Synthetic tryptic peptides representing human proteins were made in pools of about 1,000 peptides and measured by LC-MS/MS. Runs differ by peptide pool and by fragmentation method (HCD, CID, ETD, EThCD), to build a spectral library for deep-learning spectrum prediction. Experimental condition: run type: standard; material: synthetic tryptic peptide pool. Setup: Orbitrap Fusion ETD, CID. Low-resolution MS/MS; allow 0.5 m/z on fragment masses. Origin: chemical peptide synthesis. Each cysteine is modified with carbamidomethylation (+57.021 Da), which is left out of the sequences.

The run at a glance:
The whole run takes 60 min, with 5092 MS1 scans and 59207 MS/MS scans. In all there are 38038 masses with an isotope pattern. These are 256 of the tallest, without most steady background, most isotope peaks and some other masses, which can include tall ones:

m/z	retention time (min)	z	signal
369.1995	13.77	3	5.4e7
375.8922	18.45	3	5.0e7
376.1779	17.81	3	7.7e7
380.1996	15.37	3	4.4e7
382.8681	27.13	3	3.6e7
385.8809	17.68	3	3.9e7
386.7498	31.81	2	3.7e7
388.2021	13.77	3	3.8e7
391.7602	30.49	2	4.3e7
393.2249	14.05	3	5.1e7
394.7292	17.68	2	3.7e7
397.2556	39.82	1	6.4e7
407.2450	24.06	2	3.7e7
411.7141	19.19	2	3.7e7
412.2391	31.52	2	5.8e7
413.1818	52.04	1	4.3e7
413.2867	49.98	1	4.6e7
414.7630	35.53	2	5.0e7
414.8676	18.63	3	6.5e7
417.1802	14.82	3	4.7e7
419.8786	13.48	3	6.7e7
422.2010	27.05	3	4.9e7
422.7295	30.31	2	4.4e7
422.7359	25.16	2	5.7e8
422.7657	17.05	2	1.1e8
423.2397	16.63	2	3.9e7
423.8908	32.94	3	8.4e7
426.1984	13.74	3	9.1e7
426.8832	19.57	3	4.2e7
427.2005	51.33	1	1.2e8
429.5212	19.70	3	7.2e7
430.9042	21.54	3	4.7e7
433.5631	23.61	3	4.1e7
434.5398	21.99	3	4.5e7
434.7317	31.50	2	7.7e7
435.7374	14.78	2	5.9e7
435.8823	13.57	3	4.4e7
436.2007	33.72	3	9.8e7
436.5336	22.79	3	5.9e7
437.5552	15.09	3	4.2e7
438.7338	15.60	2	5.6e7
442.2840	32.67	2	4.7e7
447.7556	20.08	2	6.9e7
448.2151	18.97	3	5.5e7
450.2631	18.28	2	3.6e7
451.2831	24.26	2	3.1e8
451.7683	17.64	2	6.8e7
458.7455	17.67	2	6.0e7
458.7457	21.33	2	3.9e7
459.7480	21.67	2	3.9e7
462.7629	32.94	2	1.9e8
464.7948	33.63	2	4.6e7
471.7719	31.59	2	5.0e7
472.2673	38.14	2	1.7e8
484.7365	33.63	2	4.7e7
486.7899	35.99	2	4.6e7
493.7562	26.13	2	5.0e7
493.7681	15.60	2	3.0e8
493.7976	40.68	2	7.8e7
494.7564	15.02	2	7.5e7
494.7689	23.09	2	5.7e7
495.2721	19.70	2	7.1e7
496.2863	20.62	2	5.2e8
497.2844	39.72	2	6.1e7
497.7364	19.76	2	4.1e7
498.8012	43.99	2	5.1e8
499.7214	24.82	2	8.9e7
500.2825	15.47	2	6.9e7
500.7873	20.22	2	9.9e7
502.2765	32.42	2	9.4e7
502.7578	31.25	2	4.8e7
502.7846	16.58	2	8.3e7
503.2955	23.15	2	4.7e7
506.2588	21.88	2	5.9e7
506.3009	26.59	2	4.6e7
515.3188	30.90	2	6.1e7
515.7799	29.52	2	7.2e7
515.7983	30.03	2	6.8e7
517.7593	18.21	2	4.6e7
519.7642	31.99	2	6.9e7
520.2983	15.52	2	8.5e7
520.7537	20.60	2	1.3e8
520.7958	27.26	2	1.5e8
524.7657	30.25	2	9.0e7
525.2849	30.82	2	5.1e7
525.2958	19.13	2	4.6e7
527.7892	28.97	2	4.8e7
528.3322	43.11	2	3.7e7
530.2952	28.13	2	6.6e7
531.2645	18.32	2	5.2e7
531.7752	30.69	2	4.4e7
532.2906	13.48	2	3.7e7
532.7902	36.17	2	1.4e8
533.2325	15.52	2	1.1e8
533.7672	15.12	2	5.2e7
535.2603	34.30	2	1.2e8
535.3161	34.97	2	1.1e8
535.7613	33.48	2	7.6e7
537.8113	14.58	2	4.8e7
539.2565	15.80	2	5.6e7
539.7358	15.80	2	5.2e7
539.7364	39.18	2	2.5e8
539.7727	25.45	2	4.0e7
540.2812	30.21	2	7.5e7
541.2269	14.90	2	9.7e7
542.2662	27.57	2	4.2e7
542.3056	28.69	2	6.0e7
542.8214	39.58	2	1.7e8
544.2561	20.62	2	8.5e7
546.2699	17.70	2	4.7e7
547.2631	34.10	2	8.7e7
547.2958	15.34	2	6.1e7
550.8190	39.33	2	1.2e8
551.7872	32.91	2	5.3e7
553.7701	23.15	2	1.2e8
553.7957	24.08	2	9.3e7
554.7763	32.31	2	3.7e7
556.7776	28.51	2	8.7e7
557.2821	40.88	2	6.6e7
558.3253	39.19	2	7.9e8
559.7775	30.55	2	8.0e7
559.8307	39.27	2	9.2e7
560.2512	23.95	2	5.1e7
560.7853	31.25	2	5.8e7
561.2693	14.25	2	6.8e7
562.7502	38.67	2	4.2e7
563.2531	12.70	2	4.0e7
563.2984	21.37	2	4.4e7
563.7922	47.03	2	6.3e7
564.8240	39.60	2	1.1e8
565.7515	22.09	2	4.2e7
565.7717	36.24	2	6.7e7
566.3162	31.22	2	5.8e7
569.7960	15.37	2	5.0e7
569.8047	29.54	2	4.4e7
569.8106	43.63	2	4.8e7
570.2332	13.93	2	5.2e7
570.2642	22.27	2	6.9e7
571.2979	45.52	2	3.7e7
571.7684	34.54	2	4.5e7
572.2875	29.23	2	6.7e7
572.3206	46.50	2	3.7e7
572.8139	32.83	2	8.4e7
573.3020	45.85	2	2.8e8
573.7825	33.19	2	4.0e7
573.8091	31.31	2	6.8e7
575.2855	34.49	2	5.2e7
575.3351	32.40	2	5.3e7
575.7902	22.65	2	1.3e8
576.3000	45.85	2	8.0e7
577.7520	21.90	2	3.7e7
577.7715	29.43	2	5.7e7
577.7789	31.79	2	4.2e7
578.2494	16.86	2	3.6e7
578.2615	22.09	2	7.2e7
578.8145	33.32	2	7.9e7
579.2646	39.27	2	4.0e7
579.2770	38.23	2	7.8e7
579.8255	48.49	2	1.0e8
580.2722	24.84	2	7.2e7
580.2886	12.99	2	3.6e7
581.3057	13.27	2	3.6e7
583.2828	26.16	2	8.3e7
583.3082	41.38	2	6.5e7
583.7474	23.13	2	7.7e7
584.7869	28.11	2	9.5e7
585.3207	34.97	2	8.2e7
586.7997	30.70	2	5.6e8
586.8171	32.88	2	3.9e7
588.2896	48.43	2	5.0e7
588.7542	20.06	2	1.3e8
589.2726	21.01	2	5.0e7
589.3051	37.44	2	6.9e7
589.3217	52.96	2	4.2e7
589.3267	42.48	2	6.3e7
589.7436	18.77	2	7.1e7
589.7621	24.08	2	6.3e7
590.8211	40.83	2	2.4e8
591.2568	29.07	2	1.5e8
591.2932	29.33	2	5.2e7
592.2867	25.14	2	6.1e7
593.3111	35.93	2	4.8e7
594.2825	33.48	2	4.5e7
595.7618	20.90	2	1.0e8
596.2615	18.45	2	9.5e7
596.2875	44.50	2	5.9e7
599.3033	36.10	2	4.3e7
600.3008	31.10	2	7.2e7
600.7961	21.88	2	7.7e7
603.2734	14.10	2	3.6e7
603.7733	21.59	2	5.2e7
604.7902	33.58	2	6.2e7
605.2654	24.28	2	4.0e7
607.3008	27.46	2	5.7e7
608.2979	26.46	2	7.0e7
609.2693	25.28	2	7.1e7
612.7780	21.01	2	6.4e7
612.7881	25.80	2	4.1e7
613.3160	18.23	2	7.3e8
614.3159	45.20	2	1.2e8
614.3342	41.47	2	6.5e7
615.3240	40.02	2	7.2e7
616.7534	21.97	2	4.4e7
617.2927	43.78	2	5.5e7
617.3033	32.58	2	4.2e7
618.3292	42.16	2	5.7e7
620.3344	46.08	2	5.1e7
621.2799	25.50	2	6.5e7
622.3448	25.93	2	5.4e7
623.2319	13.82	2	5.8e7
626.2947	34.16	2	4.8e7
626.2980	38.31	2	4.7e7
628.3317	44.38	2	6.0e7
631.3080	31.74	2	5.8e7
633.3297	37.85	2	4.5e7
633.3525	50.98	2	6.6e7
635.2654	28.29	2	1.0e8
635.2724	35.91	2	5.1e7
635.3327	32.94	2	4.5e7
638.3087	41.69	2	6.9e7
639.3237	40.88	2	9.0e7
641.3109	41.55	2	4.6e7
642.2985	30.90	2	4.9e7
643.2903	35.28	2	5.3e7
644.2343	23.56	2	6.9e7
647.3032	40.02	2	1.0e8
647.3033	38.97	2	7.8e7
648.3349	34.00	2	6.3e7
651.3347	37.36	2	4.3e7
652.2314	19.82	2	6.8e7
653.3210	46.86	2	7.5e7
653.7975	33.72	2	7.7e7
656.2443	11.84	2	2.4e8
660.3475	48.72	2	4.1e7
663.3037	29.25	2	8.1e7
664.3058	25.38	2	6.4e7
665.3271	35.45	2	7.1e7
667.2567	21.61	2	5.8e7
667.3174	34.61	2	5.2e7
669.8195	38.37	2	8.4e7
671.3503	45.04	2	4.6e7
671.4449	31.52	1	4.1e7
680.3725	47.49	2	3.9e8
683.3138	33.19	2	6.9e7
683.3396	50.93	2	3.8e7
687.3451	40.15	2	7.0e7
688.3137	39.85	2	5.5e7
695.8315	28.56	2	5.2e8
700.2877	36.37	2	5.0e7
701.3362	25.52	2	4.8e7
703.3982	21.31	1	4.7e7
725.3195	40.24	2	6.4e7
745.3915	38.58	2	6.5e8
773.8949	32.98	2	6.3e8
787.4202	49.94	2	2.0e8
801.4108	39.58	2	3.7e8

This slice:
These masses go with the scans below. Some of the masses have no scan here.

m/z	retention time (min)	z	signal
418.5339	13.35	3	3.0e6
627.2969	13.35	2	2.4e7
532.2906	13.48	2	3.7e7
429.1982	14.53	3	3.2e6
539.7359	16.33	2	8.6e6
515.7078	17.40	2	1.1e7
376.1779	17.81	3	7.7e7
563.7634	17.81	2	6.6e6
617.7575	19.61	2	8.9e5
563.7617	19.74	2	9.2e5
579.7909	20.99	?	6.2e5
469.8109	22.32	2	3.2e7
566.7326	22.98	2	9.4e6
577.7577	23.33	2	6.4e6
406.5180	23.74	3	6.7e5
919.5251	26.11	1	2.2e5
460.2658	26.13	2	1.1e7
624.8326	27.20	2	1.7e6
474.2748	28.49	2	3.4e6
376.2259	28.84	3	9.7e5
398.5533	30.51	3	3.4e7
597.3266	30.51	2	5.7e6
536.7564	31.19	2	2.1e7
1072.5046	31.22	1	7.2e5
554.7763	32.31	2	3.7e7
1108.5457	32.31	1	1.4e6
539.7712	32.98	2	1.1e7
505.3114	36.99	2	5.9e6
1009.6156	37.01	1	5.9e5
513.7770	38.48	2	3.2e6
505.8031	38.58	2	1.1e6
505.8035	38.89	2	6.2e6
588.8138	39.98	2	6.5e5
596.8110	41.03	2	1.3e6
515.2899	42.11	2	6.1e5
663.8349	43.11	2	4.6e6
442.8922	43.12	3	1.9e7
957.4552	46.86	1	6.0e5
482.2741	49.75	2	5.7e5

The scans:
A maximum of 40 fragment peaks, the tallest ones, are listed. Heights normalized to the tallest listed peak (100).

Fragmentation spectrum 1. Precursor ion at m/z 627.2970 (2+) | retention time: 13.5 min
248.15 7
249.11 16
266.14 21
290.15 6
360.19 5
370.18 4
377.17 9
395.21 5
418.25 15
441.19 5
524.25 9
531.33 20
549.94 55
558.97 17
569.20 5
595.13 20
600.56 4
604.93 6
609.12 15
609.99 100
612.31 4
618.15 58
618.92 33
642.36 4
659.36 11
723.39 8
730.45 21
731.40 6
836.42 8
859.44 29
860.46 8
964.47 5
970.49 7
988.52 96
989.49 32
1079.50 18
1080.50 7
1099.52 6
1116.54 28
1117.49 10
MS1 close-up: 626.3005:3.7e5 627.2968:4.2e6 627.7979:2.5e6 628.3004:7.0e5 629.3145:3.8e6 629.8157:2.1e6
Candidate: HQEEAQLQDR (confidence 99%)
Fragment matches: 248.15 b2-H2O+, 249.11 b2-NH3+, 266.14 b2+, 290.15 y2+, 377.17 b3-H2O+, 395.21 b3+, 418.25 y3+, 524.25 b4+, 531.33 y4+, 549.94 y9-H2O++, 558.97 y9++, 595.13 b5+, 618.15 p-H2O++, 642.36 y5-NH3+, 659.36 y5+, 723.39 b6+, 730.45 y6+, 731.40 y6+ isotope, 836.42 b7+, 859.44 y7+, 860.46 y7+ isotope, 964.47 b8+, 970.49 y8-H2O+, 988.52 y8+, 989.49 y8+ isotope, 1079.50 b9+, 1080.50 b9+ isotope, 1099.52 y9-NH3+, 1116.54 y9+, 1117.49 y9+ isotope

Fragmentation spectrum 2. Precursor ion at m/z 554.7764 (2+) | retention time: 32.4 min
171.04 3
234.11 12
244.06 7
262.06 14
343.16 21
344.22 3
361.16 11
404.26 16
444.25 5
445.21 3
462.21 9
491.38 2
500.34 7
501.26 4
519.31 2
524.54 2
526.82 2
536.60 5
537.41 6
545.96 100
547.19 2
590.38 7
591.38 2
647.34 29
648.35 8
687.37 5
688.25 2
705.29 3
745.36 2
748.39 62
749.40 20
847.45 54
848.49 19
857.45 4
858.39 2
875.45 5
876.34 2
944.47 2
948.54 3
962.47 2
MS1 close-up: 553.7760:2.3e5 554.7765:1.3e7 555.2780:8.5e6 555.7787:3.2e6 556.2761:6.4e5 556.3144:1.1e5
Candidate: CTVTGWGLSK (confidence 99%)
Fragment matches: 234.11 y2+ or a2+, 244.06 b2-H2O+, 262.06 b2+, 343.16 b3-H2O+, 361.16 b3+, 404.26 y4+, 444.25 b4-H2O+, 462.21 b4+, 519.31 b5+, 545.96 p-H2O++, 590.38 y5+, 591.38 y5+ isotope, 647.34 y6+, 648.35 y6+ isotope, 687.37 b6-H2O+, 688.25 b6-H2O+ isotope, 705.29 b6+, 748.39 y7+, 749.40 y7+ isotope, 847.45 y8+, 848.49 y8+ isotope, 857.45 b8-H2O+, 875.45 b8+, 876.34 b8+ isotope, 944.47 b9-H2O+, 948.54 y9+, 962.47 b9+

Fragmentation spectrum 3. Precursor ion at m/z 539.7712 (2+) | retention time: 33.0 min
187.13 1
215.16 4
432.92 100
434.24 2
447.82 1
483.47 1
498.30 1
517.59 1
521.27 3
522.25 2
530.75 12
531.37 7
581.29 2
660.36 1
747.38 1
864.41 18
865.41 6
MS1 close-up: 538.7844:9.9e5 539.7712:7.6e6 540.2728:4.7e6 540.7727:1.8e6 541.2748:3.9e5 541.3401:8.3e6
Candidate: LTPDAFVCR (confidence 99%)
Fragment matches: 187.13 a2+, 215.16 b2+, 432.92 y7++, 434.24 y3+, 498.30 b5+, 530.75 p-H2O++, 864.41 y7+, 865.41 y7+ isotope

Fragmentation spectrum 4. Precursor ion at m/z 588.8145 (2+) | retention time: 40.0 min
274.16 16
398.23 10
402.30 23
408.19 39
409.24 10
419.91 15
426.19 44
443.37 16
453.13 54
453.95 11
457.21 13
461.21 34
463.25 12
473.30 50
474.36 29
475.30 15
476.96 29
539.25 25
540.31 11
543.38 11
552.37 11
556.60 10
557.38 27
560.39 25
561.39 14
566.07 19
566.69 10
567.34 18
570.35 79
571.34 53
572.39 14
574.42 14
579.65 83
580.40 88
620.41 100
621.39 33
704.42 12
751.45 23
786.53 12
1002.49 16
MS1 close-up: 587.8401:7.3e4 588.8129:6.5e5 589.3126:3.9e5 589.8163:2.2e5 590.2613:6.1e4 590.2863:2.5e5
Candidate: (pyro)-QLNSMFAKVR (confidence 99%)
Fragment matches: 274.16 y2+, 398.23 a4+, 402.30 y3+, 408.19 b4-H2O+, 419.91 y7++, 426.19 b4+, 473.30 y4+, 476.96 y8++, 539.25 b5-H2O+, 540.31 b5-H2O+ isotope, 557.38 b5+, 579.65 p-H2O++, 620.41 y5+, 621.39 y5+ isotope, 704.42 b6+, 751.45 y6+, 1002.49 b9+

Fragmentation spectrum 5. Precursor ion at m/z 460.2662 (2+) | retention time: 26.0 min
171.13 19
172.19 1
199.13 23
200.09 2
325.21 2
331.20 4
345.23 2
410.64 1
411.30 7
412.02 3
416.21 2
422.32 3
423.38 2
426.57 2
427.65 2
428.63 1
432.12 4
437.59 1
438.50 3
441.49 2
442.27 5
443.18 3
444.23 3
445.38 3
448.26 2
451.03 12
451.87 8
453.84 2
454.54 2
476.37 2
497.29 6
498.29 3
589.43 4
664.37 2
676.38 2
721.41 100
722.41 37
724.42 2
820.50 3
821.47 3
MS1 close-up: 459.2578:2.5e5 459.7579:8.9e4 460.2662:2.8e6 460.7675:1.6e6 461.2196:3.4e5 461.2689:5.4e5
Candidate: VVGGYLSPK (confidence 99%)
Fragment matches: 171.13 a2+, 199.13 b2+, 331.20 y3+, 444.23 y4+, 448.26 a5+, 451.03 p-H2O++, 664.37 y6+, 676.38 b7+, 721.41 y7+, 722.41 y7+ isotope, 820.50 y8+

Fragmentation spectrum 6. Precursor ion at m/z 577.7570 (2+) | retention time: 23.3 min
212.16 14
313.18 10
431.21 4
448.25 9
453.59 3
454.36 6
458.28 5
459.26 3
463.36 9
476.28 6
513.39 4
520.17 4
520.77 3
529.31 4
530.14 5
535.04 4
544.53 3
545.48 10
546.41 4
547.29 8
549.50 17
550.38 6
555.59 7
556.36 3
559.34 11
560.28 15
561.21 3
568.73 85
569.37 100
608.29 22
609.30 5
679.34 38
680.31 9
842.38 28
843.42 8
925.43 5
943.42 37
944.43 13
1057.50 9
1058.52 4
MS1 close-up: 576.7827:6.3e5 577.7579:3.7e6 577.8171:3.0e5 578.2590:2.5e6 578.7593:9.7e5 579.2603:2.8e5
Candidate: PNTYACCLR (confidence 99%)
Fragment matches: 212.16 b2+, 313.18 b3+, 431.21 y3-NH3+, 448.25 y3+, 458.28 b4-H2O+, 463.36 y7-H2O++, 476.28 b4+, 547.29 b5+, 568.73 p-H2O++, 608.29 y4+, 609.30 y4+ isotope, 679.34 y5+, 680.31 y5+ isotope, 842.38 y6+, 843.42 y6+ isotope, 925.43 y7-H2O+, 943.42 y7+, 944.43 y7+ isotope, 1057.50 y8+, 1058.52 y8+ isotope

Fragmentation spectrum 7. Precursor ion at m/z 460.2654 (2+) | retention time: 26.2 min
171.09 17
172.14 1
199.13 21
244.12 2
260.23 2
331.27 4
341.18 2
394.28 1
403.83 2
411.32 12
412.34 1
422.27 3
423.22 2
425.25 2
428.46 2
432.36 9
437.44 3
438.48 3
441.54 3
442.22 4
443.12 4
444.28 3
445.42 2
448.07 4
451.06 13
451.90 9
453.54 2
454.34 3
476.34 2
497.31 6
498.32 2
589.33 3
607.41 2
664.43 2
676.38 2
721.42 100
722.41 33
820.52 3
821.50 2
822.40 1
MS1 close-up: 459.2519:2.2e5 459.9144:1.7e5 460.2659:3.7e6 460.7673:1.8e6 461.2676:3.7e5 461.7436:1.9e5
Same precursor as scan 5 and at about the same time. Recurring here: that scan's b2+, b7+, y3+, y7+ and y8+.
Candidate: VVGGYLSPK (confidence 99%)
Fragment matches: 171.09 a2+, 199.13 b2+, 331.27 y3+, 451.06 p-H2O++, 676.38 b7+, 721.42 y7+, 722.41 y7+ isotope, 820.52 y8+

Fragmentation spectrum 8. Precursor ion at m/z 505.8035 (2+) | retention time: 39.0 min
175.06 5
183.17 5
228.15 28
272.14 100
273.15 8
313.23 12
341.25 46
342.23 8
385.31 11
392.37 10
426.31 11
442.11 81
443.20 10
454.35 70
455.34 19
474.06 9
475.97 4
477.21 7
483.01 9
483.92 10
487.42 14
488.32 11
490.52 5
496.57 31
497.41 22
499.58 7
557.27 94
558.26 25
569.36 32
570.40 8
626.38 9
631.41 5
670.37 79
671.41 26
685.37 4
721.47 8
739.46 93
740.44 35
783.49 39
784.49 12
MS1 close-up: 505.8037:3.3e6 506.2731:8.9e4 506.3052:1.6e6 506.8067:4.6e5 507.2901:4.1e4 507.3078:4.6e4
Candidate: GAVLIN(deam)GLPR (confidence 98%)
Fragment matches: 175.06 y1+, 228.15 b3+, 272.14 y2+, 313.23 a4+, 341.25 b4+, 385.31 y3+, 392.37 y7++, 426.31 a5+, 442.11 y8++ or y4+, 454.35 b5+, 455.34 b5+ isotope, 477.21 y9++, 496.57 p-H2O++, 557.27 y5+, 558.26 y5+ isotope, 569.36 b6+, 570.40 b6+ isotope, 626.38 b7+, 670.37 y6+, 671.41 y6+ isotope, 721.47 b8-H2O+, 739.46 b8+, 740.44 b8+ isotope, 783.49 y7+, 784.49 y7+ isotope

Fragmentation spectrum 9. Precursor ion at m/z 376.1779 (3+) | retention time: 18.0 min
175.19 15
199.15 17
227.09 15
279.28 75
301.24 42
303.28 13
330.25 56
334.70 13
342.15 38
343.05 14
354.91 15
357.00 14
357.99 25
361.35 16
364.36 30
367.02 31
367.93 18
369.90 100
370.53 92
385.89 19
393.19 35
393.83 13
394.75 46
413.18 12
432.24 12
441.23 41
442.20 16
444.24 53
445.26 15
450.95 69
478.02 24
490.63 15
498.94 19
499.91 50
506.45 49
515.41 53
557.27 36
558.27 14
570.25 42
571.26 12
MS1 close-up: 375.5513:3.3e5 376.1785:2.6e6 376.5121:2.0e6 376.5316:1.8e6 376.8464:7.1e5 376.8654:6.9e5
Candidate: PEDVELCHK (confidence 99%)
Fragment matches: 199.15 a2+, 227.09 b2+, 279.28 y4++, 342.15 b3+ or b6++, 370.53 p-H2O+++, 393.19 y6++, 413.18 b7-H2O++ or a4+, 441.23 b4+, 442.20 b4+ isotope, 444.24 y3+, 445.26 y3+ isotope, 450.95 y7++, 490.63 b8++, 515.41 y8++, 557.27 y4+, 558.27 y4+ isotope, 570.25 b5+, 571.26 b5+ isotope

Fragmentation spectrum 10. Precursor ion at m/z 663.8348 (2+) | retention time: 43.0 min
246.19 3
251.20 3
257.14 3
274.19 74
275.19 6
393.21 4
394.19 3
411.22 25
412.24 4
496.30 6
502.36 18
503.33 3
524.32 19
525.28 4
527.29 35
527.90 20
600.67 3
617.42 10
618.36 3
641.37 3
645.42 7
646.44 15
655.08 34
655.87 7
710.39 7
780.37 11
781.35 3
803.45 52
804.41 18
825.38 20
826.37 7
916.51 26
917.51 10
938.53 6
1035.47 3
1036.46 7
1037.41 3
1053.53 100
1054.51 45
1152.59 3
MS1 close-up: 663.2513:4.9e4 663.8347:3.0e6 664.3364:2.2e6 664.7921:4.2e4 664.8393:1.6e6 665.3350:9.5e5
Candidate: CLHIWDLDVR (confidence 99%)
Fragment matches: 246.19 a2+, 274.19 y2+ or b2+, 393.21 b3-H2O+, 411.22 b3+, 412.24 b3+ isotope, 496.30 a4+, 502.36 y4+, 503.33 y4+ isotope, 524.32 b4+, 525.28 b4+ isotope, 527.29 y8++ or b8++, 617.42 y5+, 618.36 y5+ isotope, 655.08 p-H2O++, 710.39 b5+, 803.45 y6+, 804.41 y6+ isotope, 825.38 b6+, 826.37 b6+ isotope, 916.51 y7+, 917.51 y7+ isotope, 938.53 b7+, 1035.47 b8-H2O+, 1053.53 y8+ or b8+, 1152.59 b9+

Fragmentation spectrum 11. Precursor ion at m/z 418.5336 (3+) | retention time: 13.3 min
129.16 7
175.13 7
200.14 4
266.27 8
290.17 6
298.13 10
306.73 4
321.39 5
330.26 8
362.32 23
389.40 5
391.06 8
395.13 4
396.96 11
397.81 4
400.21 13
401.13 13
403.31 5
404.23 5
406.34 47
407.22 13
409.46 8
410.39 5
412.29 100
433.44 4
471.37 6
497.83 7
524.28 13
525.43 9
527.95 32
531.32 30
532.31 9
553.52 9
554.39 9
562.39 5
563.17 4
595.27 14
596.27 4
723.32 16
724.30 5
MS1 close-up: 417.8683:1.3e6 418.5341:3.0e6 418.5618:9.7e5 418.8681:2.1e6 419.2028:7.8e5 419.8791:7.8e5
The same neutral mass as scan 1, at another charge and at about the same time. Shared peaks include scan 1's b3+, b4+, b5+, b6+, y2+ and y4+.
Candidate: HQEEAQLQDR (confidence 99%)
Fragment matches: 175.13 y1+, 266.27 y4++ or b2+, 290.17 y2+, 298.13 b5++, 330.26 y5++, 362.32 b6++, 395.13 b3+, 400.21 y3-H2O+, 412.29 p-H2O+++, 524.28 b4+, 531.32 y4+, 532.31 y4+ isotope, 595.27 b5+, 596.27 b5+ isotope, 723.32 b6+, 724.30 b6+ isotope

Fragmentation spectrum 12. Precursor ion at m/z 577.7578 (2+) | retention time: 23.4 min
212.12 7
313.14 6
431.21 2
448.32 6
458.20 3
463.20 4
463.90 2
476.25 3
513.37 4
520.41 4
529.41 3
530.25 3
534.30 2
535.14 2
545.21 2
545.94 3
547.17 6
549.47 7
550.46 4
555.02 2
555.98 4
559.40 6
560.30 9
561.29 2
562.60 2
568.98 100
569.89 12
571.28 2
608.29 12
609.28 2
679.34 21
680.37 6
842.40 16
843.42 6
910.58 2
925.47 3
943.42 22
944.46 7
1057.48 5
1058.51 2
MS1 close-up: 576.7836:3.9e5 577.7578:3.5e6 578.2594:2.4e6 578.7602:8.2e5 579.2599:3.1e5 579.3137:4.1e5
The same precursor as scan 6 and at about the same time. The peaks in common include scan 6's b4+, b5+, y3+, y4+, y5+, y6+, y7+ and y8+.
Candidate: PNTYACCLR (confidence 99%)
Fragment matches: 212.12 b2+, 313.14 b3+, 431.21 y3-NH3+, 448.32 y3+, 458.20 b4-H2O+, 476.25 b4+, 547.17 b5+, 568.98 p-H2O++, 608.29 y4+, 609.28 y4+ isotope, 679.34 y5+, 680.37 y5+ isotope, 842.40 y6+, 843.42 y6+ isotope, 925.47 y7-H2O+, 943.42 y7+, 944.46 y7+ isotope, 1057.48 y8+, 1058.51 y8+ isotope

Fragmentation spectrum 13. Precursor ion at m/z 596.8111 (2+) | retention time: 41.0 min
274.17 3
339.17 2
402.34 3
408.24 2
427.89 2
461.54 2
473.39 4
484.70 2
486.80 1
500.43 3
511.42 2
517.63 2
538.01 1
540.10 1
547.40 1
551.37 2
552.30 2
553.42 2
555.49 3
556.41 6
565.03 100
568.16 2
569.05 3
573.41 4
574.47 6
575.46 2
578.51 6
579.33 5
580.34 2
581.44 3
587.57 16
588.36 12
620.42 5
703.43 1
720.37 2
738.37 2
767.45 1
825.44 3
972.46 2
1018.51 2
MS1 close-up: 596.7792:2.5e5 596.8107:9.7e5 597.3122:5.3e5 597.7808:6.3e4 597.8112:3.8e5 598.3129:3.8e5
Relative to scan 4, this peptide measures about 15.99 Da heavier. Recurring here: that scan's y2+, y3+, y4+ and y5+. Shifted by that mass, divided by the ion's charge: that scan's b6+ to 720.37, b9+ to 1018.51, y7++ to 427.89, y8++ to 484.70.
Candidate: (pyro)-QLNSM(ox)FAKVR (confidence 99%)
Fragment matches: 274.17 y2+, 339.17 b3+, 402.34 y3+, 408.24 b4-H2O+, 427.89 y7++, 473.39 y4+, 484.70 y8++, 587.57 p-H2O++, 620.42 y5+, 720.37 b6+, 1018.51 b9+

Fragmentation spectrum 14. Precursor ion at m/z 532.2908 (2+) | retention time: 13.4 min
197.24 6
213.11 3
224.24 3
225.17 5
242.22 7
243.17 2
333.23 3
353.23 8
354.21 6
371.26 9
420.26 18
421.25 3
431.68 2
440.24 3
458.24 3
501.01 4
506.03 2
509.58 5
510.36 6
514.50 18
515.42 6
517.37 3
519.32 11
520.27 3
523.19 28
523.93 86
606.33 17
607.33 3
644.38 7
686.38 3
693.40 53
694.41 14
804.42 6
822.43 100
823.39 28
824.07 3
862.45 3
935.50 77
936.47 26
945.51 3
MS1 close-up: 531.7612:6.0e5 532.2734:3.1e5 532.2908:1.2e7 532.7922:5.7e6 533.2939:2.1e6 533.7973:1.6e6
Candidate: KLESSVSTGR (confidence 99%)
Fragment matches: 224.24 b2-H2O+, 225.17 b2-NH3+, 242.22 b2+, 333.23 y3+, 353.23 b3-H2O+, 371.26 b3+, 420.26 y4+, 421.25 y4+ isotope, 440.24 b4-H2O+, 458.24 b4+, 517.37 a5+, 519.32 y5+, 520.27 y5+ isotope, 523.19 p-H2O++, 606.33 y6+, 607.33 y6+ isotope, 644.38 b6+, 693.40 y7+, 694.41 y7+ isotope, 804.42 y8-H2O+, 822.43 y8+, 823.39 y8+ isotope, 935.50 y9+, 936.47 y9+ isotope

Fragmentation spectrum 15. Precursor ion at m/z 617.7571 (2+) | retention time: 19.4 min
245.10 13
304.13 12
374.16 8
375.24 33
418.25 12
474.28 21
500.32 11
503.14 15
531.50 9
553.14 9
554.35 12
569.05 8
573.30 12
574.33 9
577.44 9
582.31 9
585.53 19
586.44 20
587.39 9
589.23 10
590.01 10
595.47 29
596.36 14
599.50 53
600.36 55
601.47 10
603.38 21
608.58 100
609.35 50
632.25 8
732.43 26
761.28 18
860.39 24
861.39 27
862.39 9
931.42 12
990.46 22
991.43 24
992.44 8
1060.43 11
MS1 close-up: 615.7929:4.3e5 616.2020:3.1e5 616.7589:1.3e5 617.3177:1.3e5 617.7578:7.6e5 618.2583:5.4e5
Candidate: DEEEEEVAER (confidence 99%)
Fragment matches: 245.10 b2+, 304.13 y2+, 374.16 b3+, 375.24 y3+, 474.28 y4+, 503.14 b4+, 603.38 y5+, 608.58 p-H2O++, 632.25 b5+, 732.43 y6+, 761.28 b6+, 860.39 b7+, 861.39 y7+, 862.39 y7+ isotope, 931.42 b8+, 990.46 y8+, 1060.43 b9+

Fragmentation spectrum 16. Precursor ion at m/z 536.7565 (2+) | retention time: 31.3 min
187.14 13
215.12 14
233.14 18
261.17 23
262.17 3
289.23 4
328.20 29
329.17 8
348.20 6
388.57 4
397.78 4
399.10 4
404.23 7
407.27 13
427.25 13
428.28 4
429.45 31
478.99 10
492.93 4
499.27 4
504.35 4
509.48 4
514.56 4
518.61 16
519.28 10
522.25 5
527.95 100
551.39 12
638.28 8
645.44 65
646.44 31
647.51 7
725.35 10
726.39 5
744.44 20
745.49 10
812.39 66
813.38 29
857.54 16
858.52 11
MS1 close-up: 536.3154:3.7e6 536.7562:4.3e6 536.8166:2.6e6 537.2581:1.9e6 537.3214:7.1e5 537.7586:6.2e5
Candidate: LFSSSFN(deam)GGR (confidence 95%)
Fragment matches: 215.12 y2-NH3+, 233.14 a2+, 261.17 b2+, 289.23 y3+, 348.20 b3+, 397.78 y8-H2O++, 404.23 y4+, 407.27 a4+, 504.35 b5-H2O+, 522.25 b5+, 527.95 p-H2O++, 551.39 y5+, 638.28 y6+, 725.35 y7+, 726.39 y7+ isotope, 812.39 y8+, 813.38 y8+ isotope

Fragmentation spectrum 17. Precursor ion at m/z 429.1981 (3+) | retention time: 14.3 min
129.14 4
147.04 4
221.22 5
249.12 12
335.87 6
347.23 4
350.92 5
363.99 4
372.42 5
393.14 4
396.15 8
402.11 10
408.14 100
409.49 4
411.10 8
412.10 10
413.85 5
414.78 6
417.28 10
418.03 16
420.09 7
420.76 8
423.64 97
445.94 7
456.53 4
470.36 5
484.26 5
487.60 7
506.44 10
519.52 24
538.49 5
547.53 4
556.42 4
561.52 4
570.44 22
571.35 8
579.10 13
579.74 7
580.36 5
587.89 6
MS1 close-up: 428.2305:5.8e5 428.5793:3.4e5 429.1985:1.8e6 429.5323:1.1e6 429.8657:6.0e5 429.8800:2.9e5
Candidate: (pyro)-QHFM(ox)KMHAEK (confidence 70%); (pyro)-QHFMKM(ox)HAEK (confidence 30%)
The peaks do not settle the modification site.
Fragment matches (first sequence): 129.14 y1-H2O+, 147.04 y1+, 249.12 b2+, 347.23 y3+, 372.42 y6++, 396.15 b3+, 402.11 b6++, 423.64 p-H2O+++, 445.94 y7++, 470.36 b7++, 484.26 y4+, 519.52 y8++, 570.44 b9++, 587.89 y9++

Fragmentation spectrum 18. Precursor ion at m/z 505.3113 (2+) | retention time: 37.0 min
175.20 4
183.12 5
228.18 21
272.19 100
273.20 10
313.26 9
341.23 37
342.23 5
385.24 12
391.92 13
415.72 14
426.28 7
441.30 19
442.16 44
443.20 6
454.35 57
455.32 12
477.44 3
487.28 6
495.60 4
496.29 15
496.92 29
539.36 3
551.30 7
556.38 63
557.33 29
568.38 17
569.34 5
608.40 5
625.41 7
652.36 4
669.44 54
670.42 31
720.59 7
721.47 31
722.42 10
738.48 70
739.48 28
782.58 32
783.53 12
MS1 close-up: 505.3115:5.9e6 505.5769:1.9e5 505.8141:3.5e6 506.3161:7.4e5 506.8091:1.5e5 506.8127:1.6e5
Relative to scan 8, the neutral mass is about 0.98 Da lighter. Recurring here: scan 8's b3+, b4+, b5+, y1+, y2+, y3+ and y7++.
Candidate: GAVLINGLPR (confidence 99%)
Fragment matches: 175.20 y1+, 228.18 b3+, 272.19 y2+, 313.26 a4+, 341.23 b4+, 385.24 y3+, 391.92 y7++, 426.28 a5+, 441.30 y8++, 442.16 y4+, 443.20 y4+ isotope, 454.35 b5+, 455.32 b5+ isotope, 496.29 p-H2O++, 539.36 y5-NH3+, 551.30 b6-NH3+, 556.38 y5+, 557.33 y5+ isotope, 568.38 b6+, 569.34 b6+ isotope, 608.40 b7-NH3+, 625.41 b7+, 652.36 y6-NH3+, 669.44 y6+, 670.42 y6+ isotope, 720.59 b8-H2O+, 721.47 b8-NH3+, 722.42 b8-NH3+ isotope, 738.48 b8+, 739.48 b8+ isotope, 782.58 y7+, 783.53 y7+ isotope

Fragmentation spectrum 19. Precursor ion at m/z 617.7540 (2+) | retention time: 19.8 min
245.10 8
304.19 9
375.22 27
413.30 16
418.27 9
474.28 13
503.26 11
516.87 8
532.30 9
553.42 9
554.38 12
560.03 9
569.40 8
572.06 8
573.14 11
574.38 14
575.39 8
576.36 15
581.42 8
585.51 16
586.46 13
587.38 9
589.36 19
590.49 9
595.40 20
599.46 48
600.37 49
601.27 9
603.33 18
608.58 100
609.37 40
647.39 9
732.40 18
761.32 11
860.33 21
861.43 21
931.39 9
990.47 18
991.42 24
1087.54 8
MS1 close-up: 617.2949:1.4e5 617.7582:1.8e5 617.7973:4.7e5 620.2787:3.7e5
The same precursor as scan 15 and at about the same time. The peaks in common include scan 15's b8+, y2+, y3+, y4+, y5+, y6+, y7+ and y8+.
Candidate: DEEEEEVAER (confidence 99%)
Fragment matches: 245.10 b2+, 304.19 y2+, 375.22 y3+, 474.28 y4+, 503.26 b4+, 603.33 y5+, 608.58 p-H2O++, 732.40 y6+, 761.32 b6+, 860.33 b7+, 861.43 y7+, 931.39 b8+, 990.47 y8+

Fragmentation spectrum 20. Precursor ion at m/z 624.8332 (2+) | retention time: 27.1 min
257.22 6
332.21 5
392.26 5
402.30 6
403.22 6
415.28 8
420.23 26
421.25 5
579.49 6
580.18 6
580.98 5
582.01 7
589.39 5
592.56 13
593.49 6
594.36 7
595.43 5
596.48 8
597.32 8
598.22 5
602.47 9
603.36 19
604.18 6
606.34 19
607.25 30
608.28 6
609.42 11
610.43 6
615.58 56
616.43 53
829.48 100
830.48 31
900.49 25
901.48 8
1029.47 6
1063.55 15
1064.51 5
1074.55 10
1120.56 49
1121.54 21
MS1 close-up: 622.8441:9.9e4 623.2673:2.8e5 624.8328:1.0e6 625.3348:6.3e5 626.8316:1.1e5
Candidate: KGYAPESVLER (confidence 99%)
Fragment matches: 332.21 b3-NH3+, 392.26 a4+, 402.30 b4-H2O+, 403.22 b4-NH3+, 415.28 y7++, 420.23 b4+, 421.25 b4+ isotope, 603.36 y5+, 604.18 y5+ isotope, 615.58 p-H2O++, 829.48 y7+, 830.48 y7+ isotope, 900.49 y8+, 901.48 y8+ isotope, 1063.55 y9+, 1064.51 y9+ isotope, 1074.55 b10+, 1120.56 y10+, 1121.54 y10+ isotope

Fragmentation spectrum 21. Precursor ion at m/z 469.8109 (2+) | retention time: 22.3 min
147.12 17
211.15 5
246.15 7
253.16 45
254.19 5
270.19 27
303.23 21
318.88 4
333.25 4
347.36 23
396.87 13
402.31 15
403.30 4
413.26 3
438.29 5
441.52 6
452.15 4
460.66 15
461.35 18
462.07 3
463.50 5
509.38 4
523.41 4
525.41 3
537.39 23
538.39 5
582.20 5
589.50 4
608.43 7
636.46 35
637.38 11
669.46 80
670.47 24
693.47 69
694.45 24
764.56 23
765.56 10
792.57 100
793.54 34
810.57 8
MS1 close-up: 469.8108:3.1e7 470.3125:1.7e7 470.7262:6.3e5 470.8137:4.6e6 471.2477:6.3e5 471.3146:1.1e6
Candidate: LRPAVVGVK (confidence 99%)
Fragment matches: 147.12 y1+, 246.15 y2+, 253.16 b2-NH3+, 270.19 b2+, 303.23 y3+, 347.36 b7++, 396.87 b8++, 402.31 y4+, 403.30 y4+ isotope, 413.26 y8++, 438.29 b4+, 460.66 p-H2O++, 509.38 a5+, 537.39 b5+, 538.39 b5+ isotope, 608.43 a6+, 636.46 b6+, 637.38 b6+ isotope, 669.46 y7+, 670.47 y7+ isotope, 693.47 b7+, 694.45 b7+ isotope, 764.56 a8+, 792.57 b8+, 793.54 b8+ isotope

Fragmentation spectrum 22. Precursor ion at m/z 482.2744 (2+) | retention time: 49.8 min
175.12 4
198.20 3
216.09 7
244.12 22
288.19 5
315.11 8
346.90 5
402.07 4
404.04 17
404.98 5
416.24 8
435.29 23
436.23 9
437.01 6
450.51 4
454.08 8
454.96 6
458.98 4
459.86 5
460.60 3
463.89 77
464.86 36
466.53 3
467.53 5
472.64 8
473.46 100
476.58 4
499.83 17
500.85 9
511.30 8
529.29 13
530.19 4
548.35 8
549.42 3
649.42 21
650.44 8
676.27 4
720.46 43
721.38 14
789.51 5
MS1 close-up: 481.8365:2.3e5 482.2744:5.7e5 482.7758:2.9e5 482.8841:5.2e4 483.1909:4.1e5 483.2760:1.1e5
Candidate: GWATLFLR (confidence 99%)
Fragment matches: 175.12 y1+, 216.09 a2+, 244.12 b2+, 288.19 y2+, 315.11 b3+, 416.24 b4+, 435.29 y3+, 436.23 y3+ isotope, 454.08 y7++, 473.46 p-H2O++, 511.30 b5-H2O+, 529.29 b5+, 530.19 b5+ isotope, 548.35 y4+, 549.42 y4+ isotope, 649.42 y5+, 650.44 y5+ isotope, 676.27 b6+, 720.46 y6+, 721.38 y6+ isotope, 789.51 b7+

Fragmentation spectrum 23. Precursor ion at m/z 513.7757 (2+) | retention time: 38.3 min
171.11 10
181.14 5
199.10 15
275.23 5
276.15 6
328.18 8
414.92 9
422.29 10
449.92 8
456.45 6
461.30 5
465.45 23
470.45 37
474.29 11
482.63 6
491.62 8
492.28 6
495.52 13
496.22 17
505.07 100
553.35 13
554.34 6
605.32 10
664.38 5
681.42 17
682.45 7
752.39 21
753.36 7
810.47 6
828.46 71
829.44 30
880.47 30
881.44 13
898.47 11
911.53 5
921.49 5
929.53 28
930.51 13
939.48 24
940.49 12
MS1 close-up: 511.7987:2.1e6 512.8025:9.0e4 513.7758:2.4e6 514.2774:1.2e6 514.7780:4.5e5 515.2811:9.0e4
Candidate: PTFQMFKK (confidence 99%)
Fragment matches: 171.11 a2+, 181.14 b2-H2O+, 199.10 b2+, 275.23 y2+, 328.18 b3-H2O+, 414.92 y6++, 422.29 y3+, 465.45 y7++, 474.29 b4+, 505.07 p-H2O++, 553.35 y4+, 554.34 y4+ isotope, 605.32 b5+, 664.38 y5-NH3+, 681.42 y5+, 682.45 y5+ isotope, 752.39 b6+, 753.36 b6+ isotope, 810.47 y6-H2O+, 828.46 y6+, 829.44 y6+ isotope, 880.47 b7+, 881.44 b7+ isotope, 911.53 y7-H2O+, 929.53 y7+, 930.51 y7+ isotope

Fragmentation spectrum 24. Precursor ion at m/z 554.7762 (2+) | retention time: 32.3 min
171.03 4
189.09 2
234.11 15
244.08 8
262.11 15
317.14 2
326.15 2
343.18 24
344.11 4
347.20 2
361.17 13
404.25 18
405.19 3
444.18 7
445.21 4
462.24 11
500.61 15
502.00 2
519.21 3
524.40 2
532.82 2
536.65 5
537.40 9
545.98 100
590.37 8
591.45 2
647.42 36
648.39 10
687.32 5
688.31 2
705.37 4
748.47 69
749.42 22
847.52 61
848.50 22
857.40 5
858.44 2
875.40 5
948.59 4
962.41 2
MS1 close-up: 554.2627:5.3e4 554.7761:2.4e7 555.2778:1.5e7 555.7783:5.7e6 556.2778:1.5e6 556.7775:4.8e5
The same precursor as scan 2 and at about the same time. Shared peaks include that scan's b8+, b9+, y4+, y5+, y6+, y7+, y8+ and y9+.
Candidate: CTVTGWGLSK (confidence 99%)
Fragment matches: 234.11 a2+ or y2+, 244.08 b2-H2O+, 262.11 b2+, 343.18 b3-H2O+, 347.20 y3+, 361.17 b3+, 404.25 y4+, 405.19 y4+ isotope, 444.18 b4-H2O+, 462.24 b4+, 519.21 b5+, 545.98 p-H2O++, 590.37 y5+, 591.45 y5+ isotope, 647.42 y6+, 648.39 y6+ isotope, 687.32 b6-H2O+, 705.37 b6+, 748.47 y7+, 749.42 y7+ isotope, 847.52 y8+, 848.50 y8+ isotope, 857.40 b8-H2O+, 875.40 b8+, 948.59 y9+, 962.41 b9+

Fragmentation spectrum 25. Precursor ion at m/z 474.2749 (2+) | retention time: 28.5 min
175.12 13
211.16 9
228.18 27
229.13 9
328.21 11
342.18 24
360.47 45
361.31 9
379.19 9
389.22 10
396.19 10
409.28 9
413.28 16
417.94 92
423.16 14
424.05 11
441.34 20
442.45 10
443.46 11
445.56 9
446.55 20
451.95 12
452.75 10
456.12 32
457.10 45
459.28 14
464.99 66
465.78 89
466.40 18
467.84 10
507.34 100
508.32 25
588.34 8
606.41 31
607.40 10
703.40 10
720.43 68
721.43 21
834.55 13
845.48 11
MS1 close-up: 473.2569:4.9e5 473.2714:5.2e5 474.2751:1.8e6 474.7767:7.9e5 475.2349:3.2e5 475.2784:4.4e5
Candidate: INNVFGKR (confidence 99%)
Fragment matches: 175.12 y1+, 211.16 b2-NH3+, 228.18 b2+, 342.18 b3+, 413.28 a4+, 417.94 y7++, 441.34 b4+, 464.99 p-H2O++, 507.34 y4+, 508.32 y4+ isotope, 588.34 b5+, 606.41 y5+, 607.40 y5+ isotope, 703.40 y6-NH3+, 720.43 y6+, 721.43 y6+ isotope, 834.55 y7+

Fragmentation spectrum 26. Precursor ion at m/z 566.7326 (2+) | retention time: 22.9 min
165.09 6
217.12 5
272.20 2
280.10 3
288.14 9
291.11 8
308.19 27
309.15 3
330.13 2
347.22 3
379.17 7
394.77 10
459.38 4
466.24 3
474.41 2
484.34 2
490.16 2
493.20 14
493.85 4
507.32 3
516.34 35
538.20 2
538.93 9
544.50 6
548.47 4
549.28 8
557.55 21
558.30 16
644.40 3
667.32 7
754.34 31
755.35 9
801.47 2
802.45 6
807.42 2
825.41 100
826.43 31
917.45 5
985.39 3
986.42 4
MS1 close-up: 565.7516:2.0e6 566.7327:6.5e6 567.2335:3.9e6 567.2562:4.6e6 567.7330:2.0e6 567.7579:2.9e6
Candidate: FCASCCSLK (confidence 99%)
Fragment matches: 280.10 a2+, 291.11 b2-NH3+, 308.19 b2+, 347.22 y3+, 379.17 b3+, 466.24 b4+, 493.20 y8++, 507.32 y4+, 557.55 p-H2O++, 667.32 y5+, 754.34 y6+, 755.35 y6+ isotope, 807.42 y7-H2O+, 825.41 y7+, 826.43 y7+ isotope, 985.39 y8+, 986.42 b8+

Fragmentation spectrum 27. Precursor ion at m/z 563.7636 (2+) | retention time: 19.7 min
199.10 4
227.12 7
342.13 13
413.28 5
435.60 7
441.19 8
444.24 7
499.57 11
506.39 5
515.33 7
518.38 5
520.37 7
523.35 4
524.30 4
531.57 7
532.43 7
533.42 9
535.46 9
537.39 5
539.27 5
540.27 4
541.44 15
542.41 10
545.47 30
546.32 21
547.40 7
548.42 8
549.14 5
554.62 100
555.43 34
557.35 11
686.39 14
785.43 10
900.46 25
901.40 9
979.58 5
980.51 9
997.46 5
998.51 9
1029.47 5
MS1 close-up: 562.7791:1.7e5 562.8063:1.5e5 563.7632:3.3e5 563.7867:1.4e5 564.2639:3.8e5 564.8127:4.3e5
The same neutral mass as scan 9, in a different charge state, but 2 min later. Shared peaks include that scan's b2+, b4+, y3+, y4+ and y8++.
Candidate: PEDVELCHK (confidence 99%)
Fragment matches: 199.10 a2+, 227.12 b2+, 342.13 b3+, 413.28 a4+, 441.19 b4+, 444.24 y3+, 515.33 y8++, 539.27 y4-H2O+, 554.62 p-H2O++, 557.35 y4+, 686.39 y5+, 785.43 y6+, 900.46 y7+, 901.40 y7+ isotope, 980.51 b8+, 1029.47 y8+

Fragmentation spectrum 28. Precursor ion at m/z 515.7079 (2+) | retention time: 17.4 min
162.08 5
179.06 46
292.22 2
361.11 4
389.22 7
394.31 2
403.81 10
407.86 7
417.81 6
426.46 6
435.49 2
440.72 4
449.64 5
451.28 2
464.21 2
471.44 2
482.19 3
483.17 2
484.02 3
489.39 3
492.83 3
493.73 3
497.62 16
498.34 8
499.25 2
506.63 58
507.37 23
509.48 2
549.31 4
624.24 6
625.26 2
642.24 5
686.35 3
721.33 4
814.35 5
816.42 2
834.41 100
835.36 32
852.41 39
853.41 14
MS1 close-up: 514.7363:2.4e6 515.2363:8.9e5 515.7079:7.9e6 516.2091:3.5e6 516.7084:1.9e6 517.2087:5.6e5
Candidate: ESGAHCPLC (confidence 99%)
Fragment matches: 162.08 y1-NH3+, 179.06 y1+, 292.22 y2+, 389.22 y3+, 407.86 y7++, 451.28 y8++, 464.21 b5-H2O+, 482.19 b5+, 506.63 p-H2O++, 549.31 y4+, 624.24 b6-H2O+, 625.26 b6-H2O+ isotope, 642.24 b6+, 686.35 y5+, 721.33 b7-H2O+, 814.35 y7+, 834.41 b8-H2O+, 835.36 b8-H2O+ isotope, 852.41 b8+, 853.41 b8+ isotope

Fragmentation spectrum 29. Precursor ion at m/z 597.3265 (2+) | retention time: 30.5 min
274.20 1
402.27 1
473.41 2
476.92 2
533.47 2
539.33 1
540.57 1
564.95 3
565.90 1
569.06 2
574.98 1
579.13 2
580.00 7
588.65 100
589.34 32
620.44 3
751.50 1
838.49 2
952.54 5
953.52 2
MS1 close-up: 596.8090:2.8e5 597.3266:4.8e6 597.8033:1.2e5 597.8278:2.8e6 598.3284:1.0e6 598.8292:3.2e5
Against scan 4, this peptide measures about 17.02 Da heavier. Shared peaks include scan 4's y2+, y3+, y5+ and y8++.
Candidate: QLNSMFAKVR (confidence 99%)
Fragment matches: 274.20 y2+, 402.27 y3+, 476.92 y8++, 588.65 p-H2O++, 620.44 y5+, 952.54 y8+, 953.52 y8+ isotope

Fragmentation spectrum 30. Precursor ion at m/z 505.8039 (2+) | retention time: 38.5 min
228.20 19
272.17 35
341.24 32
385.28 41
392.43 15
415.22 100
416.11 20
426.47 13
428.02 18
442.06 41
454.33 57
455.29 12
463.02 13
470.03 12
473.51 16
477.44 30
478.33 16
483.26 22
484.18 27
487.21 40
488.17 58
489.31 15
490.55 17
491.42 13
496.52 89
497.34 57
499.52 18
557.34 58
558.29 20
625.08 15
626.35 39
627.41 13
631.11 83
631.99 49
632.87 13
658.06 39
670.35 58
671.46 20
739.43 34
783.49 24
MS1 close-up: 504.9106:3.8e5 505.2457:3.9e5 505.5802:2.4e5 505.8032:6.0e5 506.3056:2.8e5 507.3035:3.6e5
The same precursor as scan 8 and at about the same time. Shared peaks include scan 8's b8+, y2+, y3+, y5+, y6+, y7+, y7++ and y9++.
Candidate: GAVLIN(deam)GLPR (confidence 95%)
Fragment matches: 228.20 b3+, 272.17 y2+, 341.24 b4+, 385.28 y3+, 392.43 y7++, 442.06 y8++, 454.33 b5+, 455.29 b5+ isotope, 477.44 y9++, 496.52 p-H2O++, 557.34 y5+, 558.29 y5+ isotope, 626.35 b7+, 627.41 b7+ isotope, 670.35 y6+, 671.46 y6+ isotope, 739.43 b8+, 783.49 y7+

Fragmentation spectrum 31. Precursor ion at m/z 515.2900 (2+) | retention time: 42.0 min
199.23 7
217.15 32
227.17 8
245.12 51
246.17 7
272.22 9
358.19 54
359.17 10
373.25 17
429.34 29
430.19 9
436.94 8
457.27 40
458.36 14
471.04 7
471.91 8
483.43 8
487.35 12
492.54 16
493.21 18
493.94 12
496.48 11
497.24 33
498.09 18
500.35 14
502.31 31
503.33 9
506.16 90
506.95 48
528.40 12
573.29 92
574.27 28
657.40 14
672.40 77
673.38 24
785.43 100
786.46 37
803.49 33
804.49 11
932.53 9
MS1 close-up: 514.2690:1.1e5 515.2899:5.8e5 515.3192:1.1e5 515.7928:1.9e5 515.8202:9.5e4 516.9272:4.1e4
Candidate: PFLVAETPR (confidence 99%)
Fragment matches: 217.15 a2+, 227.17 b2-H2O+, 245.12 b2+, 272.22 y2+, 358.19 b3+, 359.17 b3+ isotope, 373.25 y3+, 429.34 a4+, 457.27 b4+, 458.36 b4+ isotope, 500.35 a5+, 502.31 y4+, 503.33 y4+ isotope, 506.16 p-H2O++, 528.40 b5+, 573.29 y5+, 574.27 y5+ isotope, 657.40 b6+, 672.40 y6+, 673.38 y6+ isotope, 785.43 y7+, 786.46 y7+ isotope, 932.53 y8+

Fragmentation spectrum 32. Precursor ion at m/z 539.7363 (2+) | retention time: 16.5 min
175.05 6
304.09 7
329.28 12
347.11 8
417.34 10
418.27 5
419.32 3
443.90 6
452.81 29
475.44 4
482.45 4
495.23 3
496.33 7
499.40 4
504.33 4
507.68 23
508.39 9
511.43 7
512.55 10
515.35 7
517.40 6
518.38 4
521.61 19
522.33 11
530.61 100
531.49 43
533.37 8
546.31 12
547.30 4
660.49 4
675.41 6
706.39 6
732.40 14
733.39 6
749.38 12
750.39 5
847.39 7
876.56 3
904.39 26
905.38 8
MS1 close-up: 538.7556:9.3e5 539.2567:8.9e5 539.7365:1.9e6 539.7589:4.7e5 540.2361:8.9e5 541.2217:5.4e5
Candidate: SSGDGEELER (confidence 99%)
Fragment matches: 304.09 y2+, 329.28 y5-H2O++ or b4-H2O+, 347.11 b4+, 417.34 y3+, 452.81 y8++, 496.33 y9++, 530.61 p-H2O++, 533.37 b6+, 546.31 y4+, 547.30 y4+ isotope, 675.41 y5+, 732.40 y6+, 733.39 y6+ isotope, 847.39 y7+, 904.39 y8+ or b9+

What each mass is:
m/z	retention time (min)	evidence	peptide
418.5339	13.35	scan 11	HQEEAQLQDR
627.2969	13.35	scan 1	HQEEAQLQDR
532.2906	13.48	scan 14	KLESSVSTGR
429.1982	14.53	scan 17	(pyro)-QHFM(ox)KMHAEK (site uncertain)
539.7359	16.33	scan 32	SSGDGEELER
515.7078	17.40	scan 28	ESGAHCPLC
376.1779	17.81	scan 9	PEDVELCHK
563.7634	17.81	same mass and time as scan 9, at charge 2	PEDVELCHK
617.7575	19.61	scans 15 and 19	DEEEEEVAER
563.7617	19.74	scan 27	PEDVELCHK
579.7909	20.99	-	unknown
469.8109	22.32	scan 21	LRPAVVGVK
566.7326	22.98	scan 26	FCASCCSLK
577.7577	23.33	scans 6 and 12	PNTYACCLR
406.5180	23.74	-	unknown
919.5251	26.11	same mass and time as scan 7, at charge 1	VVGGYLSPK
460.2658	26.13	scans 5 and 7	VVGGYLSPK
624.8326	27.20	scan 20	KGYAPESVLER
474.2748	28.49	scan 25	INNVFGKR
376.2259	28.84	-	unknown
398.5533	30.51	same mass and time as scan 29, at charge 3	QLNSMFAKVR
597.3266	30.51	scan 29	QLNSMFAKVR
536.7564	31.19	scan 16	LFSSSFN(deam)GGR
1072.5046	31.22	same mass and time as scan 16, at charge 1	LFSSSFN(deam)GGR
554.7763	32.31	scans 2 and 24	CTVTGWGLSK
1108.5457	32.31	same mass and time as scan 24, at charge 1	CTVTGWGLSK
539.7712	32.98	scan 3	LTPDAFVCR
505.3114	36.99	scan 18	GAVLINGLPR
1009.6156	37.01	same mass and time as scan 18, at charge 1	GAVLINGLPR
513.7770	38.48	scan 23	PTFQMFKK
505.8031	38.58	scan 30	GAVLIN(deam)GLPR
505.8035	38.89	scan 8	GAVLIN(deam)GLPR
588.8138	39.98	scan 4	(pyro)-QLNSMFAKVR
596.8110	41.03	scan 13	(pyro)-QLNSM(ox)FAKVR
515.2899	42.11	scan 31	PFLVAETPR
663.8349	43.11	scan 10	CLHIWDLDVR
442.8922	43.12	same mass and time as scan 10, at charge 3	CLHIWDLDVR
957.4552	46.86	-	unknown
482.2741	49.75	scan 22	GWATLFLR